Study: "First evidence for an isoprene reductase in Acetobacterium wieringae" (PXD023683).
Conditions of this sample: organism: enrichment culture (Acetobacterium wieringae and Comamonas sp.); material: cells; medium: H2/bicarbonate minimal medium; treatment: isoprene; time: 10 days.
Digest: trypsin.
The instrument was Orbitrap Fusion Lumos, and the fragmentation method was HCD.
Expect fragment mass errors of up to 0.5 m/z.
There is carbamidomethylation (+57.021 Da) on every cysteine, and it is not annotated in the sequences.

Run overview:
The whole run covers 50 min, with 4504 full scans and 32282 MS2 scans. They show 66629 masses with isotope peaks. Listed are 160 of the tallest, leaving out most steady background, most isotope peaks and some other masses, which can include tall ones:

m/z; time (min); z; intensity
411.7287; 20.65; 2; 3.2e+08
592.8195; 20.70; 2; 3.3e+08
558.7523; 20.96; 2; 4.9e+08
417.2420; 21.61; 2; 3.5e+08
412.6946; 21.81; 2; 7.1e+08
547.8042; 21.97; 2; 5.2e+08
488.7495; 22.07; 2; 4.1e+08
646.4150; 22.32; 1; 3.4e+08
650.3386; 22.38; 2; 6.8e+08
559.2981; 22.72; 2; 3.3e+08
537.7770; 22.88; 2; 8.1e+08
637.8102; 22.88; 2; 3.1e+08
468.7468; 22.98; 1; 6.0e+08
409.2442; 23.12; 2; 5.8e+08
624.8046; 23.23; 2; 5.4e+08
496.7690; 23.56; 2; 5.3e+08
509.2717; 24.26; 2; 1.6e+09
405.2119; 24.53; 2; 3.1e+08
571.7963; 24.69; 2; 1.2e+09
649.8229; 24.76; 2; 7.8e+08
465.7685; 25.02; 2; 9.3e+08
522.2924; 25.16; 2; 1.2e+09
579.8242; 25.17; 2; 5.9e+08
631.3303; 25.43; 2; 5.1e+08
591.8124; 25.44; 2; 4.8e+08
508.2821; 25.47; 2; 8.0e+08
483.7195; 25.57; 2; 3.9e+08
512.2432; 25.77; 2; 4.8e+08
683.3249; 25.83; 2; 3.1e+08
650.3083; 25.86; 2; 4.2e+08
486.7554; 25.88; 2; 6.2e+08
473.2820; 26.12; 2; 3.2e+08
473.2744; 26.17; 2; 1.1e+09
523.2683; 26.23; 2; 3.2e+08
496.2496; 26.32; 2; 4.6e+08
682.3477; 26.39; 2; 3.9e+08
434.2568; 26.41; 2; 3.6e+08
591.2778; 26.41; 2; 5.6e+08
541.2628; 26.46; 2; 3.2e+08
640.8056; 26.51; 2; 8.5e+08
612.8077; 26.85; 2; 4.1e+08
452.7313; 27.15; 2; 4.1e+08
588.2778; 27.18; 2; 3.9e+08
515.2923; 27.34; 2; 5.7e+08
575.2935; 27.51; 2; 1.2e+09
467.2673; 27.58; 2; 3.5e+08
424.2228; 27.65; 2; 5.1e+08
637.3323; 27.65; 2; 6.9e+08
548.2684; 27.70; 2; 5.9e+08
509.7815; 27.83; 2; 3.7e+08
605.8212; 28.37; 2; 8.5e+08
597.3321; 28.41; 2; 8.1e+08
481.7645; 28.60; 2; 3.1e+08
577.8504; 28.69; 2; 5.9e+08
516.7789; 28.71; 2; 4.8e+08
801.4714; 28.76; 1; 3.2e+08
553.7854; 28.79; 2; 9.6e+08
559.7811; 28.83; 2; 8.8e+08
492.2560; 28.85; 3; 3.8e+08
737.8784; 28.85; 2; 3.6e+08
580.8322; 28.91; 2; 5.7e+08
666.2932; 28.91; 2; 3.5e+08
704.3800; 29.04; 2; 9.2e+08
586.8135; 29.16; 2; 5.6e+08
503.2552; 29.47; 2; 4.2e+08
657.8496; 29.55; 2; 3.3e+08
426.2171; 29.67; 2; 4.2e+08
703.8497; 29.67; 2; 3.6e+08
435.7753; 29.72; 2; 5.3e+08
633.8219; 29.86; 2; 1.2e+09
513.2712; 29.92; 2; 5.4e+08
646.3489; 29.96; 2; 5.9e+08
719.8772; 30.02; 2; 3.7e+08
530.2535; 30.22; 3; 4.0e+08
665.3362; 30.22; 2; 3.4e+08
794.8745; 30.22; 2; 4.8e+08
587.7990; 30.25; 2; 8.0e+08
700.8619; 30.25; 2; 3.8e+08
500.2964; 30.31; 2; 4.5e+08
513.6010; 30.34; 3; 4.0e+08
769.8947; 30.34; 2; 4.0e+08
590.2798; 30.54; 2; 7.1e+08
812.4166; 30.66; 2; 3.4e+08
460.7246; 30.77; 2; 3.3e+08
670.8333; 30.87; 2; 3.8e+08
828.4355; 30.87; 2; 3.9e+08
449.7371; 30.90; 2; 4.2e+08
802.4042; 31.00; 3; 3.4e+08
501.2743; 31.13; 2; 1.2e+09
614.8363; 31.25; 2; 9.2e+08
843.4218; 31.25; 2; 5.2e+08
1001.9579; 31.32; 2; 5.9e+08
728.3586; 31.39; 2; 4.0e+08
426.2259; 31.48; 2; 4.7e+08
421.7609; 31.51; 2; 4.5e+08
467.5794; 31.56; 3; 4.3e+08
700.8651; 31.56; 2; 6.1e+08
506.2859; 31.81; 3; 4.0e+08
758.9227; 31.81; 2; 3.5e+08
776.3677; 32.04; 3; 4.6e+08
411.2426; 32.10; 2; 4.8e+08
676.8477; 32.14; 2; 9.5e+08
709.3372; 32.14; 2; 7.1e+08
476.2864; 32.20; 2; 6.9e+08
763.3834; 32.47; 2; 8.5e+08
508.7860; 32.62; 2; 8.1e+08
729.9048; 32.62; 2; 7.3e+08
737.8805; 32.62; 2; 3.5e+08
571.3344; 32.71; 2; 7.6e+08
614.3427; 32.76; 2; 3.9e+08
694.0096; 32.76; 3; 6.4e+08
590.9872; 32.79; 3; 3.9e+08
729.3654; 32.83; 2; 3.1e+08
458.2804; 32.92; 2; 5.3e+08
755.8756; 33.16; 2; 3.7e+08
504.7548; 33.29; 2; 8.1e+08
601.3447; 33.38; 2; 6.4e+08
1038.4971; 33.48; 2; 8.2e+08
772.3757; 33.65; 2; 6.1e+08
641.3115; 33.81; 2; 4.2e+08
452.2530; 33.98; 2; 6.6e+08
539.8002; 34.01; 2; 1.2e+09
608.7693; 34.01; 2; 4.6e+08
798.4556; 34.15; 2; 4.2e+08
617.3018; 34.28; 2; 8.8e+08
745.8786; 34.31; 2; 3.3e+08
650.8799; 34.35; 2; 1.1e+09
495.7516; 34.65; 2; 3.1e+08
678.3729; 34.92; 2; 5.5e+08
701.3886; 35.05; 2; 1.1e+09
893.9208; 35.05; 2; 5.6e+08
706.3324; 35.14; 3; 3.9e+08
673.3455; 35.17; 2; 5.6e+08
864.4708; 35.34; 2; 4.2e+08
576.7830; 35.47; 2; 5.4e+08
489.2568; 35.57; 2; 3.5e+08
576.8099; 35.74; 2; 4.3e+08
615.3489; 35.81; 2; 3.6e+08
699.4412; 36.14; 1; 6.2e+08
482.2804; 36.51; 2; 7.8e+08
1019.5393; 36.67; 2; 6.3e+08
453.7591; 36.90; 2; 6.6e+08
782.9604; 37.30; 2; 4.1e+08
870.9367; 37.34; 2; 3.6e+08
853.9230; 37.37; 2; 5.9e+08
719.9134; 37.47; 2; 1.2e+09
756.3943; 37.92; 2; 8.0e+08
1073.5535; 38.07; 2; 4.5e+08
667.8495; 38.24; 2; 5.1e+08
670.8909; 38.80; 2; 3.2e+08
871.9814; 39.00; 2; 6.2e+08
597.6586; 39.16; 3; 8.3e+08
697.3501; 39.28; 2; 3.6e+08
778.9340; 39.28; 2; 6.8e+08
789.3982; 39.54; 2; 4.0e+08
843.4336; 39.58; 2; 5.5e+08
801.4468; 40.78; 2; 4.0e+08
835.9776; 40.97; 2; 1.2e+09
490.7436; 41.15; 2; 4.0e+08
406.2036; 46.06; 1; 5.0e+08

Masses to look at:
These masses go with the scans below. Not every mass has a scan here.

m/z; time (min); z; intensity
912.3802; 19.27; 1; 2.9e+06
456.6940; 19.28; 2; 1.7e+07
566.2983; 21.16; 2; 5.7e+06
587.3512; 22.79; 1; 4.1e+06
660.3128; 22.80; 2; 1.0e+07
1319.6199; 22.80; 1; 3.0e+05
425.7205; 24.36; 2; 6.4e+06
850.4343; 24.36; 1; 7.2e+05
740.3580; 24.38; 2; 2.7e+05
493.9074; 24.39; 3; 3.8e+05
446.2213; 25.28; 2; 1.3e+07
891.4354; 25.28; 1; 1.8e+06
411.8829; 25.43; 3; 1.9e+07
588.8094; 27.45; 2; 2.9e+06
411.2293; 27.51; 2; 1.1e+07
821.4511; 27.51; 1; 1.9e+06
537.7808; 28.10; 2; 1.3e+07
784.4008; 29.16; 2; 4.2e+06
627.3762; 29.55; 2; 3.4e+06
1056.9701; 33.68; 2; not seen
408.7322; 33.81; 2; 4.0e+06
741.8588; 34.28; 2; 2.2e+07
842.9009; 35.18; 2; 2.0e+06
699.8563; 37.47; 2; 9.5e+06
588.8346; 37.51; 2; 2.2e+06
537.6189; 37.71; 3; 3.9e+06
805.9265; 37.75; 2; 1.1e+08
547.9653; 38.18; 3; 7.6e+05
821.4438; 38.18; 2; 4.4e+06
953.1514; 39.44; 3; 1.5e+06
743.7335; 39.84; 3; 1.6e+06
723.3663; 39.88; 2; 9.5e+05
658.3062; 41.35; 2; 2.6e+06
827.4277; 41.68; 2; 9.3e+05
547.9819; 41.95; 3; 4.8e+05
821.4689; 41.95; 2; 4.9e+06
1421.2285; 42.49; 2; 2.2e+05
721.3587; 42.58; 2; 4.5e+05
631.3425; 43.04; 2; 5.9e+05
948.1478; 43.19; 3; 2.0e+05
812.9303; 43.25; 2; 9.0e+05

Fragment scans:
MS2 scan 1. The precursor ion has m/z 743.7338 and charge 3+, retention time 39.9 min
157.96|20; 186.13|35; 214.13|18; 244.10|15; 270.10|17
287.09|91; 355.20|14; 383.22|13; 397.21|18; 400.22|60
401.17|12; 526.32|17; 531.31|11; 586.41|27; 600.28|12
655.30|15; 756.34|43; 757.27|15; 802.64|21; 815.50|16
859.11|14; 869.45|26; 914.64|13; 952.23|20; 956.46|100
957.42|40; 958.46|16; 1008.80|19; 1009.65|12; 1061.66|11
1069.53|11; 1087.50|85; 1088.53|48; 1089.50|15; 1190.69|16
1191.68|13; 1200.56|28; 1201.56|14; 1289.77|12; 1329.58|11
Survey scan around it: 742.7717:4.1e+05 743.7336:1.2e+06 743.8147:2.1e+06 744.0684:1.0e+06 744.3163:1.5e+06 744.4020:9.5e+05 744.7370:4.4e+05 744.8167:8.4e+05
Identified fragments: a(2) = 186.13, b(2) = 214.13, y(9)^2 = 531.31, y(5) = 586.41, y(15)^2 = 802.64, y(7) = 815.50, y(16)^2 = 859.11, b(9) = 869.45, y(8) = 914.64, y(18)^2 = 952.23, y(19)^2 = 1008.80, y(9) = 1061.66, y(10) = 1190.69, y(10)+i = 1191.68, y(11) = 1289.77
ID: NVLDALDAGAVEFVTKPNVTR
ID confidence: very strong, 99%

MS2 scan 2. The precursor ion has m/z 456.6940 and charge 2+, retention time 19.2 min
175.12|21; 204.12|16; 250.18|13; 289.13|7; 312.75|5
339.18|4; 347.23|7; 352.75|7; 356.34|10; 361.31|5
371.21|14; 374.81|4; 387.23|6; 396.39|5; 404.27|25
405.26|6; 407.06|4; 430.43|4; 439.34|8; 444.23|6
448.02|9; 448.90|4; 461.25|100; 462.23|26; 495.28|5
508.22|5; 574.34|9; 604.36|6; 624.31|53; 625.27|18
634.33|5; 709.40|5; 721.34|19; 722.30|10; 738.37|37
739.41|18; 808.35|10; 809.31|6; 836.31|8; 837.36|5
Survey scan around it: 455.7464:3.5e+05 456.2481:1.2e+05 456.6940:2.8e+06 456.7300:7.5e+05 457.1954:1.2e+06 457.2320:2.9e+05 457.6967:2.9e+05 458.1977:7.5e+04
Identified fragments: b(2) or y(1) = 175.12, b(3) = 289.13, y(6)^2 = 312.75, y(3) = 347.23, y(4)-NH3 = 387.23, y(4) = 404.27, y(4)+i = 405.26, y(5)-NH3 = 444.23, precursor-H2O^2 = 448.02, y(5) = 461.25, y(5)+i = 462.23, y(6) = 624.31, y(6)+i = 625.27, y(7)-NH3 or b(8)-NH3 = 721.34, y(7) = 738.37, y(7)+i = 739.41, y(8)-NH3 = 808.35, y(8)-NH3+i = 809.31
ID: SSNYGGGDR
ID confidence: very strong, 99%

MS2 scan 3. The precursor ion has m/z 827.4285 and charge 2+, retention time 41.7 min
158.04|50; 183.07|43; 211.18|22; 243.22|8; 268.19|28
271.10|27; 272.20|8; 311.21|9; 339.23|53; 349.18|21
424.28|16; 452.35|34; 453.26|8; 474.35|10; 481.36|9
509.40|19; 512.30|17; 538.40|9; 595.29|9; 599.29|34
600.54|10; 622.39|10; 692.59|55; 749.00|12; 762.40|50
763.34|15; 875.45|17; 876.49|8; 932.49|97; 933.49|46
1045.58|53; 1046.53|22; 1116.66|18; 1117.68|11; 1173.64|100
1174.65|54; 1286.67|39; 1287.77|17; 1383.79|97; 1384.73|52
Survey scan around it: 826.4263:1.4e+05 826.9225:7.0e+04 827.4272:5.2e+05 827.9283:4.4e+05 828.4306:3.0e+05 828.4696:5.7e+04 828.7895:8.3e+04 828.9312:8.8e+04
Identified fragments: b(1) = 158.04, a(2) = 243.22, b(2) = 271.10, y(3) = 349.18, b(4) = 481.36, y(4) = 512.30, b(5) = 538.40, y(5) = 599.29, y(13)^2 = 692.59, y(14)^2 = 749.00, y(6) = 762.40, y(6)+i = 763.34, y(7) = 875.45, y(7)+i = 876.49, y(8) = 932.49, y(8)+i = 933.49, y(9) = 1045.58, y(9)+i = 1046.53, y(10) = 1116.66, y(10)+i = 1117.68, y(11) = 1173.64, y(11)+i = 1174.65, y(12) = 1286.67, y(13) = 1383.79, y(13)+i = 1384.73
ID: (+43.01)-NIPLGAIGIYSYSDK
ID confidence: strong, 85%

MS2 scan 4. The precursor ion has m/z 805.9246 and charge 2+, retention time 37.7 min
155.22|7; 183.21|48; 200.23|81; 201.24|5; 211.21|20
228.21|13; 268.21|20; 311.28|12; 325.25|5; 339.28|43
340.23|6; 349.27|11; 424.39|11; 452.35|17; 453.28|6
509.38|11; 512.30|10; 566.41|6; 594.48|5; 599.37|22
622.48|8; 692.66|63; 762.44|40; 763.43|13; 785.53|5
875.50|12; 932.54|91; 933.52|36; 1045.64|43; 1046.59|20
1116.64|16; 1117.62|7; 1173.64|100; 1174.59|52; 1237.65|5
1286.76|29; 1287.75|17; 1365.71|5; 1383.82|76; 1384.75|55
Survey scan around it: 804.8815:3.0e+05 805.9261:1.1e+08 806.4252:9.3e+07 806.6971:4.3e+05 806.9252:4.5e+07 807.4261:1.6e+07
Relative to scan 3, the neutral mass is about 43.01 Da lighter. Recurring here: that scan's y(7), y(8), y(9), y(10), y(11), y(12), y(13) and y(13)^2. Moved by the same mass: that scan's b(2) to 228.21.
Identified fragments: a(2) = 200.23, b(2)-NH3 = 211.21, b(2) = 228.21, b(3) = 325.25, y(3) = 349.27, y(4) = 512.30, b(6) = 566.41, y(5) = 599.37, y(13)^2 = 692.66, y(6) = 762.44, y(6)+i = 763.43, y(7) = 875.50, y(8) = 932.54, y(8)+i = 933.52, y(9) = 1045.64, y(9)+i = 1046.59, y(10) = 1116.64, y(10)+i = 1117.62, y(11) = 1173.64, y(11)+i = 1174.59, y(12) = 1286.76, y(12)+i = 1287.75, y(13)-H2O = 1365.71, y(13) = 1383.82, y(13)+i = 1384.75
ID: NIPLGAIGIYSYSDK
ID confidence: very strong, 99%

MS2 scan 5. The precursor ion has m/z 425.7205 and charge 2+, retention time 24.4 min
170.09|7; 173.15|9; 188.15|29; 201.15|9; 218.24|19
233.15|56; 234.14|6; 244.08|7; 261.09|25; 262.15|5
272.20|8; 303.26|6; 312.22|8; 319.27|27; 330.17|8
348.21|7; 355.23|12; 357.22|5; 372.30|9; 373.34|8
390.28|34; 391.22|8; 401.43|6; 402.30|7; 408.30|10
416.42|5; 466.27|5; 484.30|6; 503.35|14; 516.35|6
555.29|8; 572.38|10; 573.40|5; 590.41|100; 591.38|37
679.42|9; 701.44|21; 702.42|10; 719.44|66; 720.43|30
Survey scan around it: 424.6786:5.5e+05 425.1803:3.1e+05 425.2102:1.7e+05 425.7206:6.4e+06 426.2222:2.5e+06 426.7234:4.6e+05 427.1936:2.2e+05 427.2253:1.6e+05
Identified fragments: y(2)-NH3 = 201.15, y(2) = 218.24, a(2) = 233.15, b(2) = 261.09, y(3) = 319.27, b(3)-H2O = 330.17, b(3) = 348.21, y(4)-H2O = 372.30, y(4) = 390.28, y(4)+i = 391.22, y(5) = 503.35, y(6)-H2O = 572.38, y(6) = 590.41, y(6)+i = 591.38, y(7)-H2O = 701.44, y(7) = 719.44, y(7)+i = 720.43
ID: MESIATAK
ID confidence: very strong, 99%

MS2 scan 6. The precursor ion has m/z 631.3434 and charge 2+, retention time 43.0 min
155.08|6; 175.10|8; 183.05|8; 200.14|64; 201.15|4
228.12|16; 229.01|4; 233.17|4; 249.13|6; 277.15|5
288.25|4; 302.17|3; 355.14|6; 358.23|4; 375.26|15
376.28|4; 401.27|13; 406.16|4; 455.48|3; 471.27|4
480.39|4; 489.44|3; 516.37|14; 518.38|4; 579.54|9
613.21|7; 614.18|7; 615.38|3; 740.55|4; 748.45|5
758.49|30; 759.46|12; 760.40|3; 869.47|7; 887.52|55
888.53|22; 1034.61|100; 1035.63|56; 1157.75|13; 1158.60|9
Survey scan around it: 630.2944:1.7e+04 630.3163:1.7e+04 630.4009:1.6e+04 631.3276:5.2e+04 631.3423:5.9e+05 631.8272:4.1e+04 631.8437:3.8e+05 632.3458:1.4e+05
Identified fragments: y(1) = 175.10, a(2) = 200.14, b(2) = 228.12, y(2) = 288.25, b(3)-NH3 = 358.23, b(3) = 375.26, b(3)+i = 376.28, y(3) = 401.27, y(4) = 516.37, y(6)-H2O = 740.55, y(6) = 758.49, y(6)+i = 759.46, y(7)-H2O = 869.47, y(7) = 887.52, y(7)+i = 888.53, y(8) = 1034.61, y(8)+i = 1035.63
ID: NLFEELDLLR
ID confidence: very strong, 99%

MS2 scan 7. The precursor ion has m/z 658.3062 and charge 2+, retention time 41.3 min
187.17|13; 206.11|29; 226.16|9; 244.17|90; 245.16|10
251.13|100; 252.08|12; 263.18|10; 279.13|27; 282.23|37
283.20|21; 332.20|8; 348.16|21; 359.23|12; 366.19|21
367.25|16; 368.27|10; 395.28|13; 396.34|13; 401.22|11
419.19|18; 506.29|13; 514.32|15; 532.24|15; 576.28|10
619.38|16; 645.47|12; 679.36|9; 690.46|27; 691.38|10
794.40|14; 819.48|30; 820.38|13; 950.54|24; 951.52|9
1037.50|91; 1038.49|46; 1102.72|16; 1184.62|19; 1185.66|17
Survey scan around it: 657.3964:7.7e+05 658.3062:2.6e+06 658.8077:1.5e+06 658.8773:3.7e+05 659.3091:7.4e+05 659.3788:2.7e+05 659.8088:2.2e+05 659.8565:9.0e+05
Identified fragments: y(2)-H2O = 226.16, y(2) = 244.17, a(2) = 251.13, b(2) = 279.13, b(3)-H2O = 348.16, y(3) = 359.23, b(3) = 366.19, y(4) = 506.29, y(5) = 619.38, b(6)-H2O = 679.36, y(6) = 690.46, y(6)+i = 691.38, y(7) = 819.48, y(7)+i = 820.38, y(8) = 950.54, y(8)+i = 951.52, y(9) = 1037.50, y(9)+i = 1038.49, y(10) = 1184.62, y(10)+i = 1185.66
ID: MFSMEALFDPK
ID confidence: very strong, 99%

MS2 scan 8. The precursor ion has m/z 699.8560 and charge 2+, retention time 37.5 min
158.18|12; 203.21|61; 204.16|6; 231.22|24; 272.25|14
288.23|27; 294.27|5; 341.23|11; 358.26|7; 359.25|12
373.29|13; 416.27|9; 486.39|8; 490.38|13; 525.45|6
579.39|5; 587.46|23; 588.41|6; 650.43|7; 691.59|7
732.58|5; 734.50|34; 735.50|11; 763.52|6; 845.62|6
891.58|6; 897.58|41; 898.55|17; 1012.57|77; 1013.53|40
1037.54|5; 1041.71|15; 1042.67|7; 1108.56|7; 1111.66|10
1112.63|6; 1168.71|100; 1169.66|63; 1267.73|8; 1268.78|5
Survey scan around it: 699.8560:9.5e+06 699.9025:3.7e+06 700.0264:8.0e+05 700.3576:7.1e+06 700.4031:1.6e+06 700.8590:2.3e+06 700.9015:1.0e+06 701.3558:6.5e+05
Identified fragments: y(1)-NH3 = 158.18, a(2) = 203.21, b(2) = 231.22, y(2) = 272.25, b(3) = 288.23, a(4) = 359.25, y(3) = 373.29, y(4) = 486.39, y(5) = 587.46, y(5)+i = 588.41, y(6) = 734.50, y(6)+i = 735.50, y(7) = 897.58, y(7)+i = 898.55, y(8) = 1012.57, y(8)+i = 1013.53, y(9) = 1111.66, y(9)+i = 1112.63, y(10) = 1168.71, y(10)+i = 1169.66, y(11) = 1267.73, y(11)+i = 1268.78
ID: MVGVDYFTITPR
ID confidence: very strong, 99%

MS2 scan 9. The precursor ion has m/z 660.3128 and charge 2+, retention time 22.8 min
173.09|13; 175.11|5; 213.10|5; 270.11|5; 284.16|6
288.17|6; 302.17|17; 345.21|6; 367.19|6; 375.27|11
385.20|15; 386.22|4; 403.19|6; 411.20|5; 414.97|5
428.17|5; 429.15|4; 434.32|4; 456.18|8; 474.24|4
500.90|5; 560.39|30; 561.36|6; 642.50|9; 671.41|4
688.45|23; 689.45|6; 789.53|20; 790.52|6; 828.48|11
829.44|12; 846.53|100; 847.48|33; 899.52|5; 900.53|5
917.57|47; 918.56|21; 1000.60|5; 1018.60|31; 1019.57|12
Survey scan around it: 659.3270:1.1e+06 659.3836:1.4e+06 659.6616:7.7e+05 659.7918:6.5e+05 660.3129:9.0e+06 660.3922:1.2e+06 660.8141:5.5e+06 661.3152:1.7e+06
Identified fragments: b(2) = 173.09, y(1) = 175.11, b(3)-H2O = 284.16, y(2) = 288.17, b(3) = 302.17, y(3) = 375.27, b(4)-H2O = 385.20, b(4)-H2O+i = 386.22, b(4) = 403.19, b(5)-H2O = 456.18, b(5) = 474.24, y(10)-H2O^2 = 500.90, y(5) = 560.39, y(5)+i = 561.36, y(6)-NH3 = 671.41, y(6) = 688.45, y(6)+i = 689.45, y(7) = 789.53, y(7)+i = 790.52, y(8)-H2O = 828.48, y(8)-NH3 = 829.44, y(8) = 846.53, y(8)+i = 847.48, y(9)-H2O = 899.52, y(9)-NH3 = 900.53, y(9) = 917.57, y(9)+i = 918.56, y(10)-H2O = 1000.60, y(10) = 1018.60, y(10)+i = 1019.57
ID: DGETAGTQGQSLR
ID confidence: very strong, 99%

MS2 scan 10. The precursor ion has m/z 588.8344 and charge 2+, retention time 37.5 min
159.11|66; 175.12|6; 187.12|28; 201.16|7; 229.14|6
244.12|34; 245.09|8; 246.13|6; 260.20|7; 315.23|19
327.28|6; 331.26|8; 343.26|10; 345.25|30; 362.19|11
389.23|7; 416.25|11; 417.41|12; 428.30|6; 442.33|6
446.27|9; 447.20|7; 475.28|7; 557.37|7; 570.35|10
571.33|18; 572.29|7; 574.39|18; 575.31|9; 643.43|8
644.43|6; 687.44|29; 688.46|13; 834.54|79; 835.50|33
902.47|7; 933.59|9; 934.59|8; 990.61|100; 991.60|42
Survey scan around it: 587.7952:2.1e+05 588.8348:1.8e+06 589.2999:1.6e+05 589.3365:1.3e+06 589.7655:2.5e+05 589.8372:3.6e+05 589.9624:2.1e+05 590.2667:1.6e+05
Identified fragments: a(2) = 159.11, b(2) = 187.12, b(3) = 244.12, y(2) = 260.20, a(4) = 315.23, y(3) = 331.26, b(4) = 343.26, y(4)-H2O = 428.30, y(4) = 446.27, y(5)-NH3 = 557.37, y(5) = 574.39, y(5)+i = 575.31, y(6) = 687.44, y(6)+i = 688.46, y(7) = 834.54, y(7)+i = 835.50, y(8) = 933.59, y(9) = 990.61, y(9)+i = 991.60
ID: SVGVFLQDALK
ID confidence: very strong, 99%

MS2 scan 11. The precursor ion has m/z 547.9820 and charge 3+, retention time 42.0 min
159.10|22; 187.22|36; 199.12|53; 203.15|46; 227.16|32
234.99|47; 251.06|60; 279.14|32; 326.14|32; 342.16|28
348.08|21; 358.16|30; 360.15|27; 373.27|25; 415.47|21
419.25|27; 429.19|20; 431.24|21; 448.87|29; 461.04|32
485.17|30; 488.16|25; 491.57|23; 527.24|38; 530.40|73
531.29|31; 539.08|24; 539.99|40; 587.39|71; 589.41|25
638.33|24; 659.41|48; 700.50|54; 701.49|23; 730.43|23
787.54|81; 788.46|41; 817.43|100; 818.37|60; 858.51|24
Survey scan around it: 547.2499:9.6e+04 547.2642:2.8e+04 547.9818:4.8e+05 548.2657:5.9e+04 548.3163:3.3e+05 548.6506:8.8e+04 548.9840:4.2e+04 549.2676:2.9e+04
Identified fragments: y(3)^2 = 187.22, a(2) = 199.12, b(2) = 227.16, b(3) = 326.14, y(3) = 373.27, b(8)-H2O^2 = 419.25, y(5) = 587.39, y(6) = 700.50, y(6)+i = 701.49, y(7) = 787.54, y(7)+i = 788.46, y(8) = 858.51
ID: ILVVDDEASIVDLIK
ID confidence: very strong, 99%

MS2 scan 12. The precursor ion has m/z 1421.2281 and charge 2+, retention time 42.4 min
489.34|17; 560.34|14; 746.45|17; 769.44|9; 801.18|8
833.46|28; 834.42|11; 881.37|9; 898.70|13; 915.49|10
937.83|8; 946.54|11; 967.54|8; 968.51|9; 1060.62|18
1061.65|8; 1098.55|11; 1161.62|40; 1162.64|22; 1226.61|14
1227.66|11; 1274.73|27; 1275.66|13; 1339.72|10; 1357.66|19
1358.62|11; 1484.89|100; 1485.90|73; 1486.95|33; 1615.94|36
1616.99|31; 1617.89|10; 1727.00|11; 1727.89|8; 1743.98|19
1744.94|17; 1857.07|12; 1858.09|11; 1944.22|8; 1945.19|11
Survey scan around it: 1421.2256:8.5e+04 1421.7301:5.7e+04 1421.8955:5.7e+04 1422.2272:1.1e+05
Identified fragments: y(4) = 489.34, y(5) = 560.34, y(7) = 746.45, b(8) = 769.44, y(8) = 833.46, y(8)+i = 834.42, b(9)-NH3 = 881.37, y(9) = 946.54, b(10)-H2O = 967.54, b(10)-NH3 = 968.51, y(10) = 1060.62, y(10)+i = 1061.65, b(11) = 1098.55, y(11) = 1161.62, y(11)+i = 1162.64, b(12) = 1226.61, b(12)+i = 1227.66, y(12) = 1274.73, y(12)+i = 1275.66, b(13)-H2O = 1339.72, b(13) = 1357.66, b(13)+i = 1358.62, y(14) = 1484.89, y(14)+i = 1485.90, y(15) = 1615.94, y(15)+i = 1616.99, y(16)-NH3 = 1727.00, y(16)-NH3+i = 1727.89, y(16) = 1743.98, y(16)+i = 1744.94, y(17) = 1857.07, y(17)+i = 1858.09, y(18) = 1944.22, y(18)+i = 1945.19
ID: LAGLGQNDESLQMPIITNISGEAWGVK
ID confidence: very strong, 99%

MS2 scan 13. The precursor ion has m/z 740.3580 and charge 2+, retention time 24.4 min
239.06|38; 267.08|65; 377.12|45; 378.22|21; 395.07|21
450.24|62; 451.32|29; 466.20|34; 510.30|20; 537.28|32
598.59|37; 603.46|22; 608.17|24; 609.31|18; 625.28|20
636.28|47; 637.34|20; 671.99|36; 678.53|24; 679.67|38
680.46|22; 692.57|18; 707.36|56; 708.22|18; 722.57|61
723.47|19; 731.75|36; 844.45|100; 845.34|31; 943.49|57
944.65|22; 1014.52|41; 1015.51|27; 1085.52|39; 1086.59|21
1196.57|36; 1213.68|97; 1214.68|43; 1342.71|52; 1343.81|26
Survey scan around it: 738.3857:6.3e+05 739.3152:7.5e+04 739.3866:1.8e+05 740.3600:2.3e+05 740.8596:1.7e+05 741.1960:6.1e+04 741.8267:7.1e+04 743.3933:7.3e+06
Identified fragments: a(2) = 239.06, b(2) = 267.08, b(3)-H2O = 377.12, b(3) = 395.07, y(4) = 450.24, b(4) = 466.20, b(5) = 537.28, y(6) or b(6) = 636.28, y(13)^2 = 671.99, y(7) = 707.36, y(7)+i = 708.22, precursor-H2O^2 = 731.75, y(8) = 844.45, y(8)+i = 845.34, y(9) = 943.49, y(9)+i = 944.65, y(10) = 1014.52, y(10)+i = 1015.51, y(11) = 1085.52, y(11)+i = 1086.59, y(12) = 1213.68, y(12)+i = 1214.68, y(13) = 1342.71, y(13)+i = 1343.81
ID: HEQAAVHAADGFAR
ID confidence: very strong, 99%

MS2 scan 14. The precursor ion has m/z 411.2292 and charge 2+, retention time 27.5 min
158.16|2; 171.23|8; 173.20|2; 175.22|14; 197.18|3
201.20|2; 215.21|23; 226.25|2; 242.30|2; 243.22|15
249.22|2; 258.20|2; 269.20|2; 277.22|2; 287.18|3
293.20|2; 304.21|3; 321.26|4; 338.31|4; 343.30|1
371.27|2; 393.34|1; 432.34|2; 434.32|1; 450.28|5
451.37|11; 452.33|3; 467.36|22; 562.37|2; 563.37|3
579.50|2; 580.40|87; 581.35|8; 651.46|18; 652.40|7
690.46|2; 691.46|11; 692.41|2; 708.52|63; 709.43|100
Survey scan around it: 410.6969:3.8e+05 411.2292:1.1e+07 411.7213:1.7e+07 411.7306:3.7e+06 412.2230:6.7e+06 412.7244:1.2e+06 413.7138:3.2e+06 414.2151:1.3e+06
Identified fragments: b(2) = 171.23, y(1) = 175.22, y(2)-NH3 = 321.26, y(2) = 338.31, b(4) = 371.27, y(3) = 451.37, y(3)+i = 452.33, b(5)-NH3 = 467.36, y(4)-H2O = 562.37, y(4)-NH3 = 563.37, y(4) = 580.40, y(4)+i = 581.35, y(5) = 651.46, y(5)+i = 652.40, y(6)-NH3 = 691.46, y(6)-NH3+i = 692.41, y(6) = 708.52
ID: LGAEIYR
ID confidence: very strong, 99%

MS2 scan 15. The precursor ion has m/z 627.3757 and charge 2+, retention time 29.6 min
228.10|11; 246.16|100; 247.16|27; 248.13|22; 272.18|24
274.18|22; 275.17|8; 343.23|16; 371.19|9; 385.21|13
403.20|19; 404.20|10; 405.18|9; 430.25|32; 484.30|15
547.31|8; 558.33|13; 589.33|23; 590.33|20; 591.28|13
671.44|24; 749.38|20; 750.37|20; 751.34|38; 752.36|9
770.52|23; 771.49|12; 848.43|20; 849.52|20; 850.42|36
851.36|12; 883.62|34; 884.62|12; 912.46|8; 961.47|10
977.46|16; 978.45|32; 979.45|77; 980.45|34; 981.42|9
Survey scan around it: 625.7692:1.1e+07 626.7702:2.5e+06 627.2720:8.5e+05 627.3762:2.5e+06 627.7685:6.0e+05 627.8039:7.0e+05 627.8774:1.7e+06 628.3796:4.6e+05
Identified fragments: b(3) = 272.18, a(4) = 343.23, b(4) = 371.19, y(4) = 430.25, b(5) = 484.30, y(5) = 558.33, y(6) = 671.44, y(7) = 770.52, y(7)+i = 771.49, y(8) = 883.62, y(8)+i = 884.62
ID: VGDVLVIKPGEK
ID confidence: very strong, 99%

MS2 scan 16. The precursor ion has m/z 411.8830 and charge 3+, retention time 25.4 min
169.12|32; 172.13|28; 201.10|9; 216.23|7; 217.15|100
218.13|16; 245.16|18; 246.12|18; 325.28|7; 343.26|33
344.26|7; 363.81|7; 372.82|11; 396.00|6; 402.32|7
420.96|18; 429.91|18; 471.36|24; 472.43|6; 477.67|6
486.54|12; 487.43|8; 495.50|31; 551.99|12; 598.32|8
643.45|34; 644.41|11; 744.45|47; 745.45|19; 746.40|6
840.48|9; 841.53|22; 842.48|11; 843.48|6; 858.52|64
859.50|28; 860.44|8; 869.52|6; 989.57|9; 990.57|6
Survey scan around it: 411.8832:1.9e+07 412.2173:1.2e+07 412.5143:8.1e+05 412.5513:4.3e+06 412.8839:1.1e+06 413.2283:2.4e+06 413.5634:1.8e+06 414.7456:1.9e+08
Identified fragments: y(2)-NH3 = 201.10, y(10)^3 = 325.28, y(4)-H2O or b(5)-H2O = 471.36, y(9)-H2O = 841.53, y(9)-H2O+i = 842.48
ID: FNIGGGQADRAK
ID confidence: very strong, 99%

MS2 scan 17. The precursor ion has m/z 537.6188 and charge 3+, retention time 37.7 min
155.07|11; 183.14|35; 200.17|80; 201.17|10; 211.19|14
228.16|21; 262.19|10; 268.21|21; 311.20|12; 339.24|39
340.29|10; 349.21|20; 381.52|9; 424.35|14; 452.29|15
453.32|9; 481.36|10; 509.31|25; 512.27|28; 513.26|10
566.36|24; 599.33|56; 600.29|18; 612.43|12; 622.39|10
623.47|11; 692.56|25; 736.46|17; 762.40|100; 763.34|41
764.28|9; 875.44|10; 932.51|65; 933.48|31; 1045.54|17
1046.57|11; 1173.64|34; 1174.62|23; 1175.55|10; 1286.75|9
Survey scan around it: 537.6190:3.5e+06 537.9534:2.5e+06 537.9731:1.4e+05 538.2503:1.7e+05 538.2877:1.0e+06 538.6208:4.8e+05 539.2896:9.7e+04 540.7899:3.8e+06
The same neutral mass as scan 4, in a different charge state and at about the same time. The peaks in common include scan 4's y(5), y(6), y(7), y(8), y(9), y(11), y(12) and y(13)^2.
Identified fragments: a(2) = 200.17, b(2)-NH3 = 211.19, b(2) = 228.16, y(2) = 262.19, y(3) = 349.21, y(4) = 512.27, y(4)+i = 513.26, b(6) = 566.36, y(5) = 599.33, y(5)+i = 600.29, y(13)^2 = 692.56, b(8) = 736.46, y(6) = 762.40, y(6)+i = 763.34, y(7) = 875.44, y(8) = 932.51, y(8)+i = 933.48, y(9) = 1045.54, y(9)+i = 1046.57, y(11) = 1173.64, y(11)+i = 1174.62, y(12) = 1286.75
ID: NIPLGAIGIYSYSDK
ID confidence: very strong, 99%

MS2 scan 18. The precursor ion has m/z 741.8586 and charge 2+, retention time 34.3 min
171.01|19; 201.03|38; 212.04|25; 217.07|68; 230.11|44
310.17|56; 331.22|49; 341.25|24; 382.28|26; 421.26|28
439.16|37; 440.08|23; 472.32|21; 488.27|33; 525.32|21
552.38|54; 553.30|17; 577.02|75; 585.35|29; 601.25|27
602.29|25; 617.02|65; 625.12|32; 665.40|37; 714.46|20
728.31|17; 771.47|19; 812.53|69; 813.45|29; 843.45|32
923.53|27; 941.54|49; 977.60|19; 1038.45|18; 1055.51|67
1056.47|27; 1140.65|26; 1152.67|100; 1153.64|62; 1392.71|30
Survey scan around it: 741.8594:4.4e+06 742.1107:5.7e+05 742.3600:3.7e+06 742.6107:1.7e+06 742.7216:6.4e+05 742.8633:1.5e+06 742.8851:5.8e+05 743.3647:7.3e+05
Identified fragments: b(2) = 217.07, y(2) = 310.17, b(3) = 331.22, y(3)-H2O = 421.26, y(3) = 439.16, b(5)-NH3 = 525.32, y(4) = 552.38, y(4)+i = 553.30, y(9)^2 = 577.02, y(5) = 665.40, y(6) = 812.53, y(6)+i = 813.45, y(7)-H2O = 923.53, y(7) = 941.54, y(8)-NH3 = 1038.45, y(8) = 1055.51, y(8)+i = 1056.47, y(9) = 1152.67, y(9)+i = 1153.64
ID: TDNPNEFIIEYK
ID confidence: very strong, 99%

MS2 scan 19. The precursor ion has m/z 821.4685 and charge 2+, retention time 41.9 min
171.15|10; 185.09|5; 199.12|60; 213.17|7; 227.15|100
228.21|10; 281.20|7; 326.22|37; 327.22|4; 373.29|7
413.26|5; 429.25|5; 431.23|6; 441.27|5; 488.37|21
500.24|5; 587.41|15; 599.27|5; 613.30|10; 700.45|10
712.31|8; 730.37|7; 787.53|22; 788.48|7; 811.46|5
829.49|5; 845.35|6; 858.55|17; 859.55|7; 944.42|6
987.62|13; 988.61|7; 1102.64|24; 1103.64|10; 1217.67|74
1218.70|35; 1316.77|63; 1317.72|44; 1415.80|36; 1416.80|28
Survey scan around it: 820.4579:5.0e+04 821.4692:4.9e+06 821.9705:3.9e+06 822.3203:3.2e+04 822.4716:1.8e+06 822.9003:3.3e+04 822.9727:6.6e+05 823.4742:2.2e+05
The same neutral mass as scan 11, at another charge and at about the same time. Recurring here: that scan's b(2), b(3), y(3), y(5), y(6), y(7) and y(8).
Identified fragments: a(2) = 199.12, b(2) = 227.15, b(3) = 326.22, y(3) = 373.29, y(4) = 488.37, y(5) = 587.41, y(6) = 700.45, y(7) = 787.53, y(7)+i = 788.48, y(8) = 858.55, y(8)+i = 859.55, y(9) = 987.62, y(9)+i = 988.61, y(10) = 1102.64, y(10)+i = 1103.64, y(11) = 1217.67, y(11)+i = 1218.70, y(12) = 1316.77, y(12)+i = 1317.72, y(13) = 1415.80, y(13)+i = 1416.80
ID: ILVVDDEASIVDLIK
ID confidence: very strong, 99%

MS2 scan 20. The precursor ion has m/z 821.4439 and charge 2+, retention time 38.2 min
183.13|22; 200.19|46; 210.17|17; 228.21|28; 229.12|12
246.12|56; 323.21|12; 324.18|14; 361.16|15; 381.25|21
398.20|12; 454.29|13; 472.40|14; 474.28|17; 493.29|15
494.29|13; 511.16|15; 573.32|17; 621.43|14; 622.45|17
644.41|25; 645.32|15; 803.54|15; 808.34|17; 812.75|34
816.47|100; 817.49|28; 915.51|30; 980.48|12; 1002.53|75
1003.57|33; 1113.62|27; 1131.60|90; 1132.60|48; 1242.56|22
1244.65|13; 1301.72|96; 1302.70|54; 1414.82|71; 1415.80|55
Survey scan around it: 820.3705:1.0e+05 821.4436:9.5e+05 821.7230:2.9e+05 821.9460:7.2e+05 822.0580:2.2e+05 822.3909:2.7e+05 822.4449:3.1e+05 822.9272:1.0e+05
Identified fragments: a(2) = 200.19, b(2)-H2O = 210.17, b(2) = 228.21, y(2) = 246.12, b(3)-H2O = 323.21, b(3)-NH3 = 324.18, y(3) = 361.16, b(4)-NH3 = 381.25, b(4) = 398.20, y(4) = 474.28, b(5)-H2O = 493.29, y(5) = 573.32, b(6)-H2O = 622.45, y(6) = 644.41, precursor-H2O^2 = 812.75, y(8) = 816.47, y(8)+i = 817.49, y(9) = 915.51, b(10)-H2O = 980.48, y(10) = 1002.53, y(10)+i = 1003.57, y(11)-H2O = 1113.62, y(11) = 1131.60, y(11)+i = 1132.60, y(12) = 1244.65, y(13) = 1301.72, y(13)+i = 1302.70, y(14) = 1414.82, y(14)+i = 1415.80
ID: QVIGIESVGDAVLDAR
ID confidence: very strong, 99%

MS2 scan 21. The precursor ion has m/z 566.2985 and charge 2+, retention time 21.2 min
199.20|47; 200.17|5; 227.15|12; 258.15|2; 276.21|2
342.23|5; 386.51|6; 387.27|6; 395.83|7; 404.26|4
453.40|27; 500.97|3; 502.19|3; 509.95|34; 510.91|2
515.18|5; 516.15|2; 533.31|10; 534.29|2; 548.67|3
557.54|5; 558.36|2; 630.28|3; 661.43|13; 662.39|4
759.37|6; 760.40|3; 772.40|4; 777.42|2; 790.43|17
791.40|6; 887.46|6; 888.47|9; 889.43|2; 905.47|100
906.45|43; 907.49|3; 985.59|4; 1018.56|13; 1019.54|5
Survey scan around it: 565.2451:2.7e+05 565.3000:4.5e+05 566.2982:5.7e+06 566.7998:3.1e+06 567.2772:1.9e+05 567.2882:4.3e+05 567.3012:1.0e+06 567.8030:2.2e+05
Identified fragments: a(2) = 199.20, b(2) = 227.15, y(2)-H2O = 258.15, y(2) = 276.21, b(3) = 342.23, y(6)^2 = 395.83, y(3) = 404.26, y(7)^2 = 453.40, y(8)^2 = 509.95, y(4) = 533.31, y(4)+i = 534.29, y(5) = 661.43, y(5)+i = 662.39, y(6)-H2O = 772.40, y(6) = 790.43, y(6)+i = 791.40, y(7)-H2O = 887.46, y(7)-NH3 = 888.47, y(7)-NH3+i = 889.43, y(7) = 905.47, y(7)+i = 906.45, b(8) = 985.59, y(8) = 1018.56, y(8)+i = 1019.54
ID: LIDEKEQEK
ID confidence: very strong, 99%

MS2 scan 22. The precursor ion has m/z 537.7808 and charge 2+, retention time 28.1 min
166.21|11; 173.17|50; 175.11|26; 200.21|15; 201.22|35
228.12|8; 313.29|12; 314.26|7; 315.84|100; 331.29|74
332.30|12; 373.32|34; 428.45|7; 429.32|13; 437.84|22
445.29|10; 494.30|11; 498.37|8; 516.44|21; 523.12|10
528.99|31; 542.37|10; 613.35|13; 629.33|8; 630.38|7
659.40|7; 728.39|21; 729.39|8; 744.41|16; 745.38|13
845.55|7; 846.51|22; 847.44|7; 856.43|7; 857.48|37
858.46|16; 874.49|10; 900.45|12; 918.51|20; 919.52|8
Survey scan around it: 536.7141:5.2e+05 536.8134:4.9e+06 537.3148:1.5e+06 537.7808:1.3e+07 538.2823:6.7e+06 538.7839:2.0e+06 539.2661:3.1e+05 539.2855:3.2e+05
Identified fragments: a(2) = 173.17, y(1) = 175.11, b(2) = 201.22, y(2)-H2O = 313.29, y(5)^2 = 315.84, y(2) = 331.29, y(6)^2 = 373.32, y(3)-NH3 = 429.32, y(7)^2 = 437.84, b(4) = 445.29, y(8)^2 = 494.30, b(5)-H2O = 498.37, precursor-H2O^2 = 528.99, y(4)-NH3 = 542.37, b(6) = 629.33, y(6)-NH3 = 728.39, y(6)-NH3+i = 729.39, b(7) = 744.41, y(7)-H2O = 856.43, y(7)-NH3 = 857.48, y(7)-NH3+i = 858.46, y(7) = 874.49, b(8) = 900.45
ID: SLEDALDRR
ID confidence: very strong, 99%

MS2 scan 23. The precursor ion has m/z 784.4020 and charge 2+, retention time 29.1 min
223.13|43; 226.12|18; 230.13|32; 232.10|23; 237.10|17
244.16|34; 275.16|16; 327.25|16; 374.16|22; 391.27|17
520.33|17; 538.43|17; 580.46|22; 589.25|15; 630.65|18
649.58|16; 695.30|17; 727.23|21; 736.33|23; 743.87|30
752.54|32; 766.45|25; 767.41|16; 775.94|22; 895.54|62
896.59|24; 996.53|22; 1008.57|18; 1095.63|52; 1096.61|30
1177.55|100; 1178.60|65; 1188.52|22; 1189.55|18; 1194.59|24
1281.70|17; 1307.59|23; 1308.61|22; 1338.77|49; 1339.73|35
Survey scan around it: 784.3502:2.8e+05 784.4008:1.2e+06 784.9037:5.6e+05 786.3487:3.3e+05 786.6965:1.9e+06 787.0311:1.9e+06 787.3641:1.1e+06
Identified fragments: b(2) = 230.13, y(2) = 275.16, b(4) = 374.16, y(8) = 895.54, y(8)+i = 896.59, y(9) = 1008.57, y(10) = 1095.63, y(10)+i = 1096.61, y(11) = 1194.59, y(12) = 1281.70, y(13) = 1338.77, y(13)+i = 1339.73
ID: TQGSVSIGGYDLDKK
ID confidence: very strong, 99%

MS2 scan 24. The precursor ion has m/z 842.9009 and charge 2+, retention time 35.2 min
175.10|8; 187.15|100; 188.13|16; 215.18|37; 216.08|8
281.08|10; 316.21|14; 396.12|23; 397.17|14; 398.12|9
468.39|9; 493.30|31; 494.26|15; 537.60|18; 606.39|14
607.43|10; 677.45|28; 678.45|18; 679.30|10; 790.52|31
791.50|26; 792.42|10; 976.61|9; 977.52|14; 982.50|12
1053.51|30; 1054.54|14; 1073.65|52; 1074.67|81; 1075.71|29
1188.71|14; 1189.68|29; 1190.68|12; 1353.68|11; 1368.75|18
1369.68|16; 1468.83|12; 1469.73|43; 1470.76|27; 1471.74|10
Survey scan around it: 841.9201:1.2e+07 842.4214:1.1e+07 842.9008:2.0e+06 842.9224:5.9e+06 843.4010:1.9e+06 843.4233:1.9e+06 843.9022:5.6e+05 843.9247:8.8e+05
Identified fragments: y(1) = 175.10, y(13)^2 = 677.45, y(9) = 982.50, y(10) = 1053.51, y(10)+i = 1054.54, b(11) = 1074.67, b(11)+i = 1075.71, y(13) = 1353.68
ID: MSISNVANSGIFSSDR
ID confidence: moderate, 65%

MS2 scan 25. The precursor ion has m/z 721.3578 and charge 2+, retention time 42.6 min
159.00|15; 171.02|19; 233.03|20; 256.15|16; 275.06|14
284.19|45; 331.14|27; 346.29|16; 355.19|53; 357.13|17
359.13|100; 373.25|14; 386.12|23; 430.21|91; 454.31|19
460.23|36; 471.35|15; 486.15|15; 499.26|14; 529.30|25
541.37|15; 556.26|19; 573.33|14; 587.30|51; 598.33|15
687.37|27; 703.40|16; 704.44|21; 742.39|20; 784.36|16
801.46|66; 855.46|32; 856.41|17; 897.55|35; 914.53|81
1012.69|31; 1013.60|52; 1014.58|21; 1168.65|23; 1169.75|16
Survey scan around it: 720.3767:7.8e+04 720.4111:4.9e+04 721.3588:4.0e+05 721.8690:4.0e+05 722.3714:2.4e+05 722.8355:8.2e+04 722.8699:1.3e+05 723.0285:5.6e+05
Against scan 8, this peptide measures about 43.00 Da heavier. Shared peaks include scan 8's y(3), y(5), y(7), y(8) and y(10). Moved by the same mass: scan 8's b(3) to 331.14.
Identified fragments: b(2)-H2O = 256.15, b(3) = 331.14, y(3) = 373.25, b(4) = 430.21, y(9)^2 = 556.26, y(5) = 587.30, b(7) = 855.46, b(7)+i = 856.41, y(7) = 897.55, y(8) = 1012.69, y(10) = 1168.65, y(10)+i = 1169.75
ID: (+43.01)-MVGVDYFTITPR
ID confidence: strong, 85%

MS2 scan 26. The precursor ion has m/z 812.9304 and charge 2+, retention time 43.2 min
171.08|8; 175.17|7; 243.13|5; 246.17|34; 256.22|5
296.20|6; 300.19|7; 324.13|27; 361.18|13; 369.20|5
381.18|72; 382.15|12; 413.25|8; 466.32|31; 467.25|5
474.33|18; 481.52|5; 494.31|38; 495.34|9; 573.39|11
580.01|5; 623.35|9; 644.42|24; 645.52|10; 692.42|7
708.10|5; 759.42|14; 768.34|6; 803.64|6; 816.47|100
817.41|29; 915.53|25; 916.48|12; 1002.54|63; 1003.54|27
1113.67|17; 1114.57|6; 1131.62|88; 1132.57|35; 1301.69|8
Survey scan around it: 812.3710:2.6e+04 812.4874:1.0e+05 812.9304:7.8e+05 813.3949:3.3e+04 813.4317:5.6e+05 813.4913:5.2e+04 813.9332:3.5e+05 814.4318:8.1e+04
Against scan 20, the neutral mass is about 17.03 Da lighter. Shared peaks include scan 20's y(4), y(5), y(6), y(8), y(9), y(10), y(11) and y(13). Shifted by that mass: that scan's b(4) to 381.18.
Identified fragments: y(1) = 175.17, y(2) = 246.17, a(3) = 296.20, b(3) = 324.13, y(3) = 361.18, b(4) = 381.18, b(4)+i = 382.15, a(5) = 466.32, y(4) = 474.33, b(5) = 494.31, b(5)+i = 495.34, y(5) = 573.39, b(6) = 623.35, y(6) = 644.42, y(6)+i = 645.52, b(7)-H2O = 692.42, y(14)^2 = 708.10, y(7) = 759.42, y(8) = 816.47, y(8)+i = 817.41, y(9) = 915.53, y(9)+i = 916.48, y(10) = 1002.54, y(10)+i = 1003.54, y(11)-H2O = 1113.67, y(11) = 1131.62, y(11)+i = 1132.57, y(13) = 1301.69
ID: (-17.03)-QVIGIESVGDAVLDAR
ID confidence: very strong, 99%

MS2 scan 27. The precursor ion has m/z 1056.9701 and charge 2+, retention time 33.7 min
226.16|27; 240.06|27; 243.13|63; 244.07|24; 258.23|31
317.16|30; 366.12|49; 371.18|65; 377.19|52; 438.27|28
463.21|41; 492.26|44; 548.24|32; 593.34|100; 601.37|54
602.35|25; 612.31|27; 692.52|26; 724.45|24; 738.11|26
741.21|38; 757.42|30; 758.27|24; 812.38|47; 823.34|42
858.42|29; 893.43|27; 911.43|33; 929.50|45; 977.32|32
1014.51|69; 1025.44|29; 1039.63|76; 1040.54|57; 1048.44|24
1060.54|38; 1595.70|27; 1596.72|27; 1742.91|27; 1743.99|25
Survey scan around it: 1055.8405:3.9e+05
Identified fragments: b(2)-NH3 = 226.16, b(2) = 243.13, b(3) = 371.18, y(3) = 438.27, y(4) = 601.37, y(4)+i = 602.35, y(6) = 757.42, y(7) = 858.42, y(8) = 929.50, a(9) = 1025.44, y(9) = 1060.54, y(14) = 1595.70, y(14)+i = 1596.72, y(15) = 1742.91, y(15)+i = 1743.99
ID: NQQFGADYEMATGVYYQK
ID confidence: very strong, 99%

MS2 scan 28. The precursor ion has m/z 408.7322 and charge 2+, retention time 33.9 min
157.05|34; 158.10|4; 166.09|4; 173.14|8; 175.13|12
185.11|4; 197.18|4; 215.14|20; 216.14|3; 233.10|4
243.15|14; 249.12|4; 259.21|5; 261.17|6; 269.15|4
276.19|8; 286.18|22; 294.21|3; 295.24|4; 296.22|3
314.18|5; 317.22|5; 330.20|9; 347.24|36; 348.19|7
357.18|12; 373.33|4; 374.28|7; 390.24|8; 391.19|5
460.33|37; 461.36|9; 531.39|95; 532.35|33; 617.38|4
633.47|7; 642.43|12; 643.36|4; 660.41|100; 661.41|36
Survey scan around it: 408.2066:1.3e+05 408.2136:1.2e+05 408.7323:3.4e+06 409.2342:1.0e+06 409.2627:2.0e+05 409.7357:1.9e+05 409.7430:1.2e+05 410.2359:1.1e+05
Identified fragments: b(1) = 157.05, y(1) = 175.13, y(2)-NH3 = 259.21, y(2) = 276.19, b(2) = 286.18, y(3)-NH3 = 330.20, y(3) = 347.24, b(3) = 357.18, y(4) = 460.33, y(4)+i = 461.36, y(5) = 531.39, y(5)+i = 532.35, b(6) or y(6)-H2O = 642.43, y(6) = 660.41, y(6)+i = 661.41
ID: (+43.01)-IEAIATR
ID confidence: moderate, 80%

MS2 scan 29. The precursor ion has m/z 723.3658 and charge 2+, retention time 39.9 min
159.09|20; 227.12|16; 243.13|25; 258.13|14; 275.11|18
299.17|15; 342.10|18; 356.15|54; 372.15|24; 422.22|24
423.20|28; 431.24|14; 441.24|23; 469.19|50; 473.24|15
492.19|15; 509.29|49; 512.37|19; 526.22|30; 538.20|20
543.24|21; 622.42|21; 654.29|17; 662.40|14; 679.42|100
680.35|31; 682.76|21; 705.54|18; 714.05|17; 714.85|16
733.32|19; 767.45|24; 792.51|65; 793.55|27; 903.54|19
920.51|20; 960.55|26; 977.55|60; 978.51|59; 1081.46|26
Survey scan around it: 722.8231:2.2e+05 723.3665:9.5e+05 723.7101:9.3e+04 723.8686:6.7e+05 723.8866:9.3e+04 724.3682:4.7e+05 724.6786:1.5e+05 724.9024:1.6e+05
Identified fragments: b(2) = 227.12, y(2)-NH3 = 258.13, y(2) = 275.11, b(3) = 356.15, y(3) = 422.22, a(4) = 441.24, b(4) = 469.19, y(4)-NH3 = 492.19, y(4) = 509.29, b(5) = 526.22, y(5) = 622.42, b(6) = 654.29, y(6)-NH3 = 662.40, y(6) = 679.42, y(6)+i = 680.35, b(7) = 767.45, y(7) = 792.51, y(7)+i = 793.55, y(8)-NH3 = 903.54, y(8) = 920.51, y(9)-NH3 = 960.55, y(9) = 977.55
ID: (-17.03)-QDELGQLGLSFQK
ID confidence: very strong, 99%

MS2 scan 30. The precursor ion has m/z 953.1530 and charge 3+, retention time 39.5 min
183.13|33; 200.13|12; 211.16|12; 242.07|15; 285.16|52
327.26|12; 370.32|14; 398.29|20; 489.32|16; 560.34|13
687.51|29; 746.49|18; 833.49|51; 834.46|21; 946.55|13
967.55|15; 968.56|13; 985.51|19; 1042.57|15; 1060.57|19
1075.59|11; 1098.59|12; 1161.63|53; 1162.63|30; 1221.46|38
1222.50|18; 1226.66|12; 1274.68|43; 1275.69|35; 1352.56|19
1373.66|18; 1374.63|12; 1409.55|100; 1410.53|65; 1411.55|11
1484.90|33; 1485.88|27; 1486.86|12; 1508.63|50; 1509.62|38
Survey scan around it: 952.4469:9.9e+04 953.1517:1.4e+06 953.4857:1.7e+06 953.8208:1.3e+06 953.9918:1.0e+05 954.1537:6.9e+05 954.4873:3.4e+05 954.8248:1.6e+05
Against scan 12, this peptide measures about 16.00 Da heavier. The peaks in common include that scan's y(5), y(7), y(8), y(9), y(10), y(11), y(12) and y(14). Moved by the same mass: scan 12's b(13) to 1373.66.
Identified fragments: b(3) = 242.07, y(3)-H2O = 285.16, a(4) = 327.26, y(4) = 489.32, y(5) = 560.34, b(13)^2 = 687.51, y(7) = 746.49, y(8) = 833.49, y(8)+i = 834.46, y(9) = 946.55, b(10)-H2O = 967.55, b(10) = 985.51, y(10)-H2O = 1042.57, y(10) = 1060.57, b(11) = 1098.59, y(11) = 1161.63, y(11)+i = 1162.63, b(12) = 1226.66, y(12) = 1274.68, y(12)+i = 1275.69, b(13) = 1373.66, b(13)+i = 1374.63, y(14) = 1484.90, y(14)+i = 1485.88
ID: LAGLGQNDESLQM(+15.99)PIITNISGEAWGVK
ID confidence: very strong, 99%

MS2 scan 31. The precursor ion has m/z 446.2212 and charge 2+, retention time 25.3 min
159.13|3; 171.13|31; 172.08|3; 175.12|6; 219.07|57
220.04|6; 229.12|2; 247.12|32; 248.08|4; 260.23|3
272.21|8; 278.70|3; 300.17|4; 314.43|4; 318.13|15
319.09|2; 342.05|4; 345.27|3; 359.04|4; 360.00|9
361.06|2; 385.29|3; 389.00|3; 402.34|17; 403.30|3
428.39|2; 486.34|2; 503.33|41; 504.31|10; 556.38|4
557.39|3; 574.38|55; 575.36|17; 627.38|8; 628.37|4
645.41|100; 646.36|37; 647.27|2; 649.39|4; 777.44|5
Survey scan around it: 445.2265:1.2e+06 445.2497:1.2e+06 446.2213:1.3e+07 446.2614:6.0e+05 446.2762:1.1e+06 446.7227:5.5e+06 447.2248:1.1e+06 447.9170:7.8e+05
Identified fragments: y(1) = 175.12, a(2) = 219.07, b(2)-H2O = 229.12, b(2) = 247.12, b(3)-H2O = 300.17, b(3) = 318.13, y(3) = 345.27, y(4)-NH3 = 385.29, y(4) = 402.34, y(4)+i = 403.30, y(5)-NH3 = 486.34, y(5) = 503.33, y(5)+i = 504.31, y(6)-H2O = 556.38, y(6) = 574.38, y(6)+i = 575.36, y(7)-H2O = 627.38, y(7) = 645.41, y(7)+i = 646.36
ID: DMAATGGIR
ID confidence: strong, 95%

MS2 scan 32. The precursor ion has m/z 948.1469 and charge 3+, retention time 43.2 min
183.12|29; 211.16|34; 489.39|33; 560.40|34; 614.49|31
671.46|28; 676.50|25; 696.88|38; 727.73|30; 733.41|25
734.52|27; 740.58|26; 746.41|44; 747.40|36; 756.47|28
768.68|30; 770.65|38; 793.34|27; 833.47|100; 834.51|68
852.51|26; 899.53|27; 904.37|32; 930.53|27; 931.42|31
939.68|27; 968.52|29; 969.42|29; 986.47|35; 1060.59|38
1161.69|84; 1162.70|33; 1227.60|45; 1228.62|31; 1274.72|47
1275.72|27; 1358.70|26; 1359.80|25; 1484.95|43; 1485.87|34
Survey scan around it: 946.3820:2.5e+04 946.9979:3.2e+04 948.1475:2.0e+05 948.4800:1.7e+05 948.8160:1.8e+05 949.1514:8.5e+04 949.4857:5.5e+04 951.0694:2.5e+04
Against scan 12, this peptide measures about 0.98 Da heavier. The peaks in common include scan 12's y(4), y(5), y(7), y(8), y(10), y(11), y(12) and y(14).
Identified fragments: y(4) = 489.39, y(5) = 560.40, b(12)^2 = 614.49, y(7) = 746.41, y(8) = 833.47, y(8)+i = 834.51, b(9) = 899.53, b(10)-H2O = 968.52, b(10) = 986.47, y(10) = 1060.59, y(11) = 1161.69, y(11)+i = 1162.70, b(12) = 1227.60, b(12)+i = 1228.62, y(12) = 1274.72, y(12)+i = 1275.72, b(13) = 1358.70, b(13)+i = 1359.80, y(14) = 1484.95, y(14)+i = 1485.87
ID: LAGLGQN(+0.98)DESLQMPIITNISGEAWGVK
ID confidence: moderate, 65%
Not ruled out: LAGLGQ(+0.98)NDESLQMPIITNISGEAWGVK [very weak, 20%]
The site of the modification is ambiguous.

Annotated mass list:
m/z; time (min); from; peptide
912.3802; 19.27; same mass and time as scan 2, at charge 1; SSNYGGGDR
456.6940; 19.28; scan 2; SSNYGGGDR
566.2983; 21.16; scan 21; LIDEKEQEK
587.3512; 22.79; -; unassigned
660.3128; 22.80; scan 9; DGETAGTQGQSLR
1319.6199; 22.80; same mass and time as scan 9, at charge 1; DGETAGTQGQSLR
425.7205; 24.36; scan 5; MESIATAK
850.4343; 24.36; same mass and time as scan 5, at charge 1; MESIATAK
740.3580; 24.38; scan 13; HEQAAVHAADGFAR
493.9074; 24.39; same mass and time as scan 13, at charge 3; HEQAAVHAADGFAR
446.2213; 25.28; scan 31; DMAATGGIR
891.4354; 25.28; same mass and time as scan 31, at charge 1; DMAATGGIR
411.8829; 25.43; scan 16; FNIGGGQADRAK
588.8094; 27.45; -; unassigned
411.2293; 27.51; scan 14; LGAEIYR
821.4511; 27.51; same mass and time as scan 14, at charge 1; LGAEIYR
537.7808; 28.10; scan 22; SLEDALDRR
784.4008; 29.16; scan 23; TQGSVSIGGYDLDKK
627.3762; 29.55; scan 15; VGDVLVIKPGEK
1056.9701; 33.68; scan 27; NQQFGADYEMATGVYYQK
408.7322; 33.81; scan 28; (+43.01)-IEAIATR (uncertain)
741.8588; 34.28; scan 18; TDNPNEFIIEYK
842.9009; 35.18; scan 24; MSISNVANSGIFSSDR (uncertain)
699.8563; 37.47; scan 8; MVGVDYFTITPR
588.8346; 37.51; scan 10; SVGVFLQDALK
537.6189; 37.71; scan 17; NIPLGAIGIYSYSDK
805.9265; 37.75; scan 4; NIPLGAIGIYSYSDK
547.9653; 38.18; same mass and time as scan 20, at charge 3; QVIGIESVGDAVLDAR
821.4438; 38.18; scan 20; QVIGIESVGDAVLDAR
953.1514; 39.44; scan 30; LAGLGQNDESLQM(+15.99)PIITNISGEAWGVK
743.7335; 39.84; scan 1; NVLDALDAGAVEFVTKPNVTR
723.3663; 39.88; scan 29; (-17.03)-QDELGQLGLSFQK
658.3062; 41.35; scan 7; MFSMEALFDPK
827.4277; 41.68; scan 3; (+43.01)-NIPLGAIGIYSYSDK
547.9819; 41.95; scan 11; ILVVDDEASIVDLIK
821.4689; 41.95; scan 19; ILVVDDEASIVDLIK
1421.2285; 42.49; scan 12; LAGLGQNDESLQMPIITNISGEAWGVK
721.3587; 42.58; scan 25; (+43.01)-MVGVDYFTITPR
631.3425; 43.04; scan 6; NLFEELDLLR
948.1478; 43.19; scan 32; LAGLGQN(+0.98)DESLQMPIITNISGEAWGVK (site uncertain)
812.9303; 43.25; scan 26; (-17.03)-QVIGIESVGDAVLDAR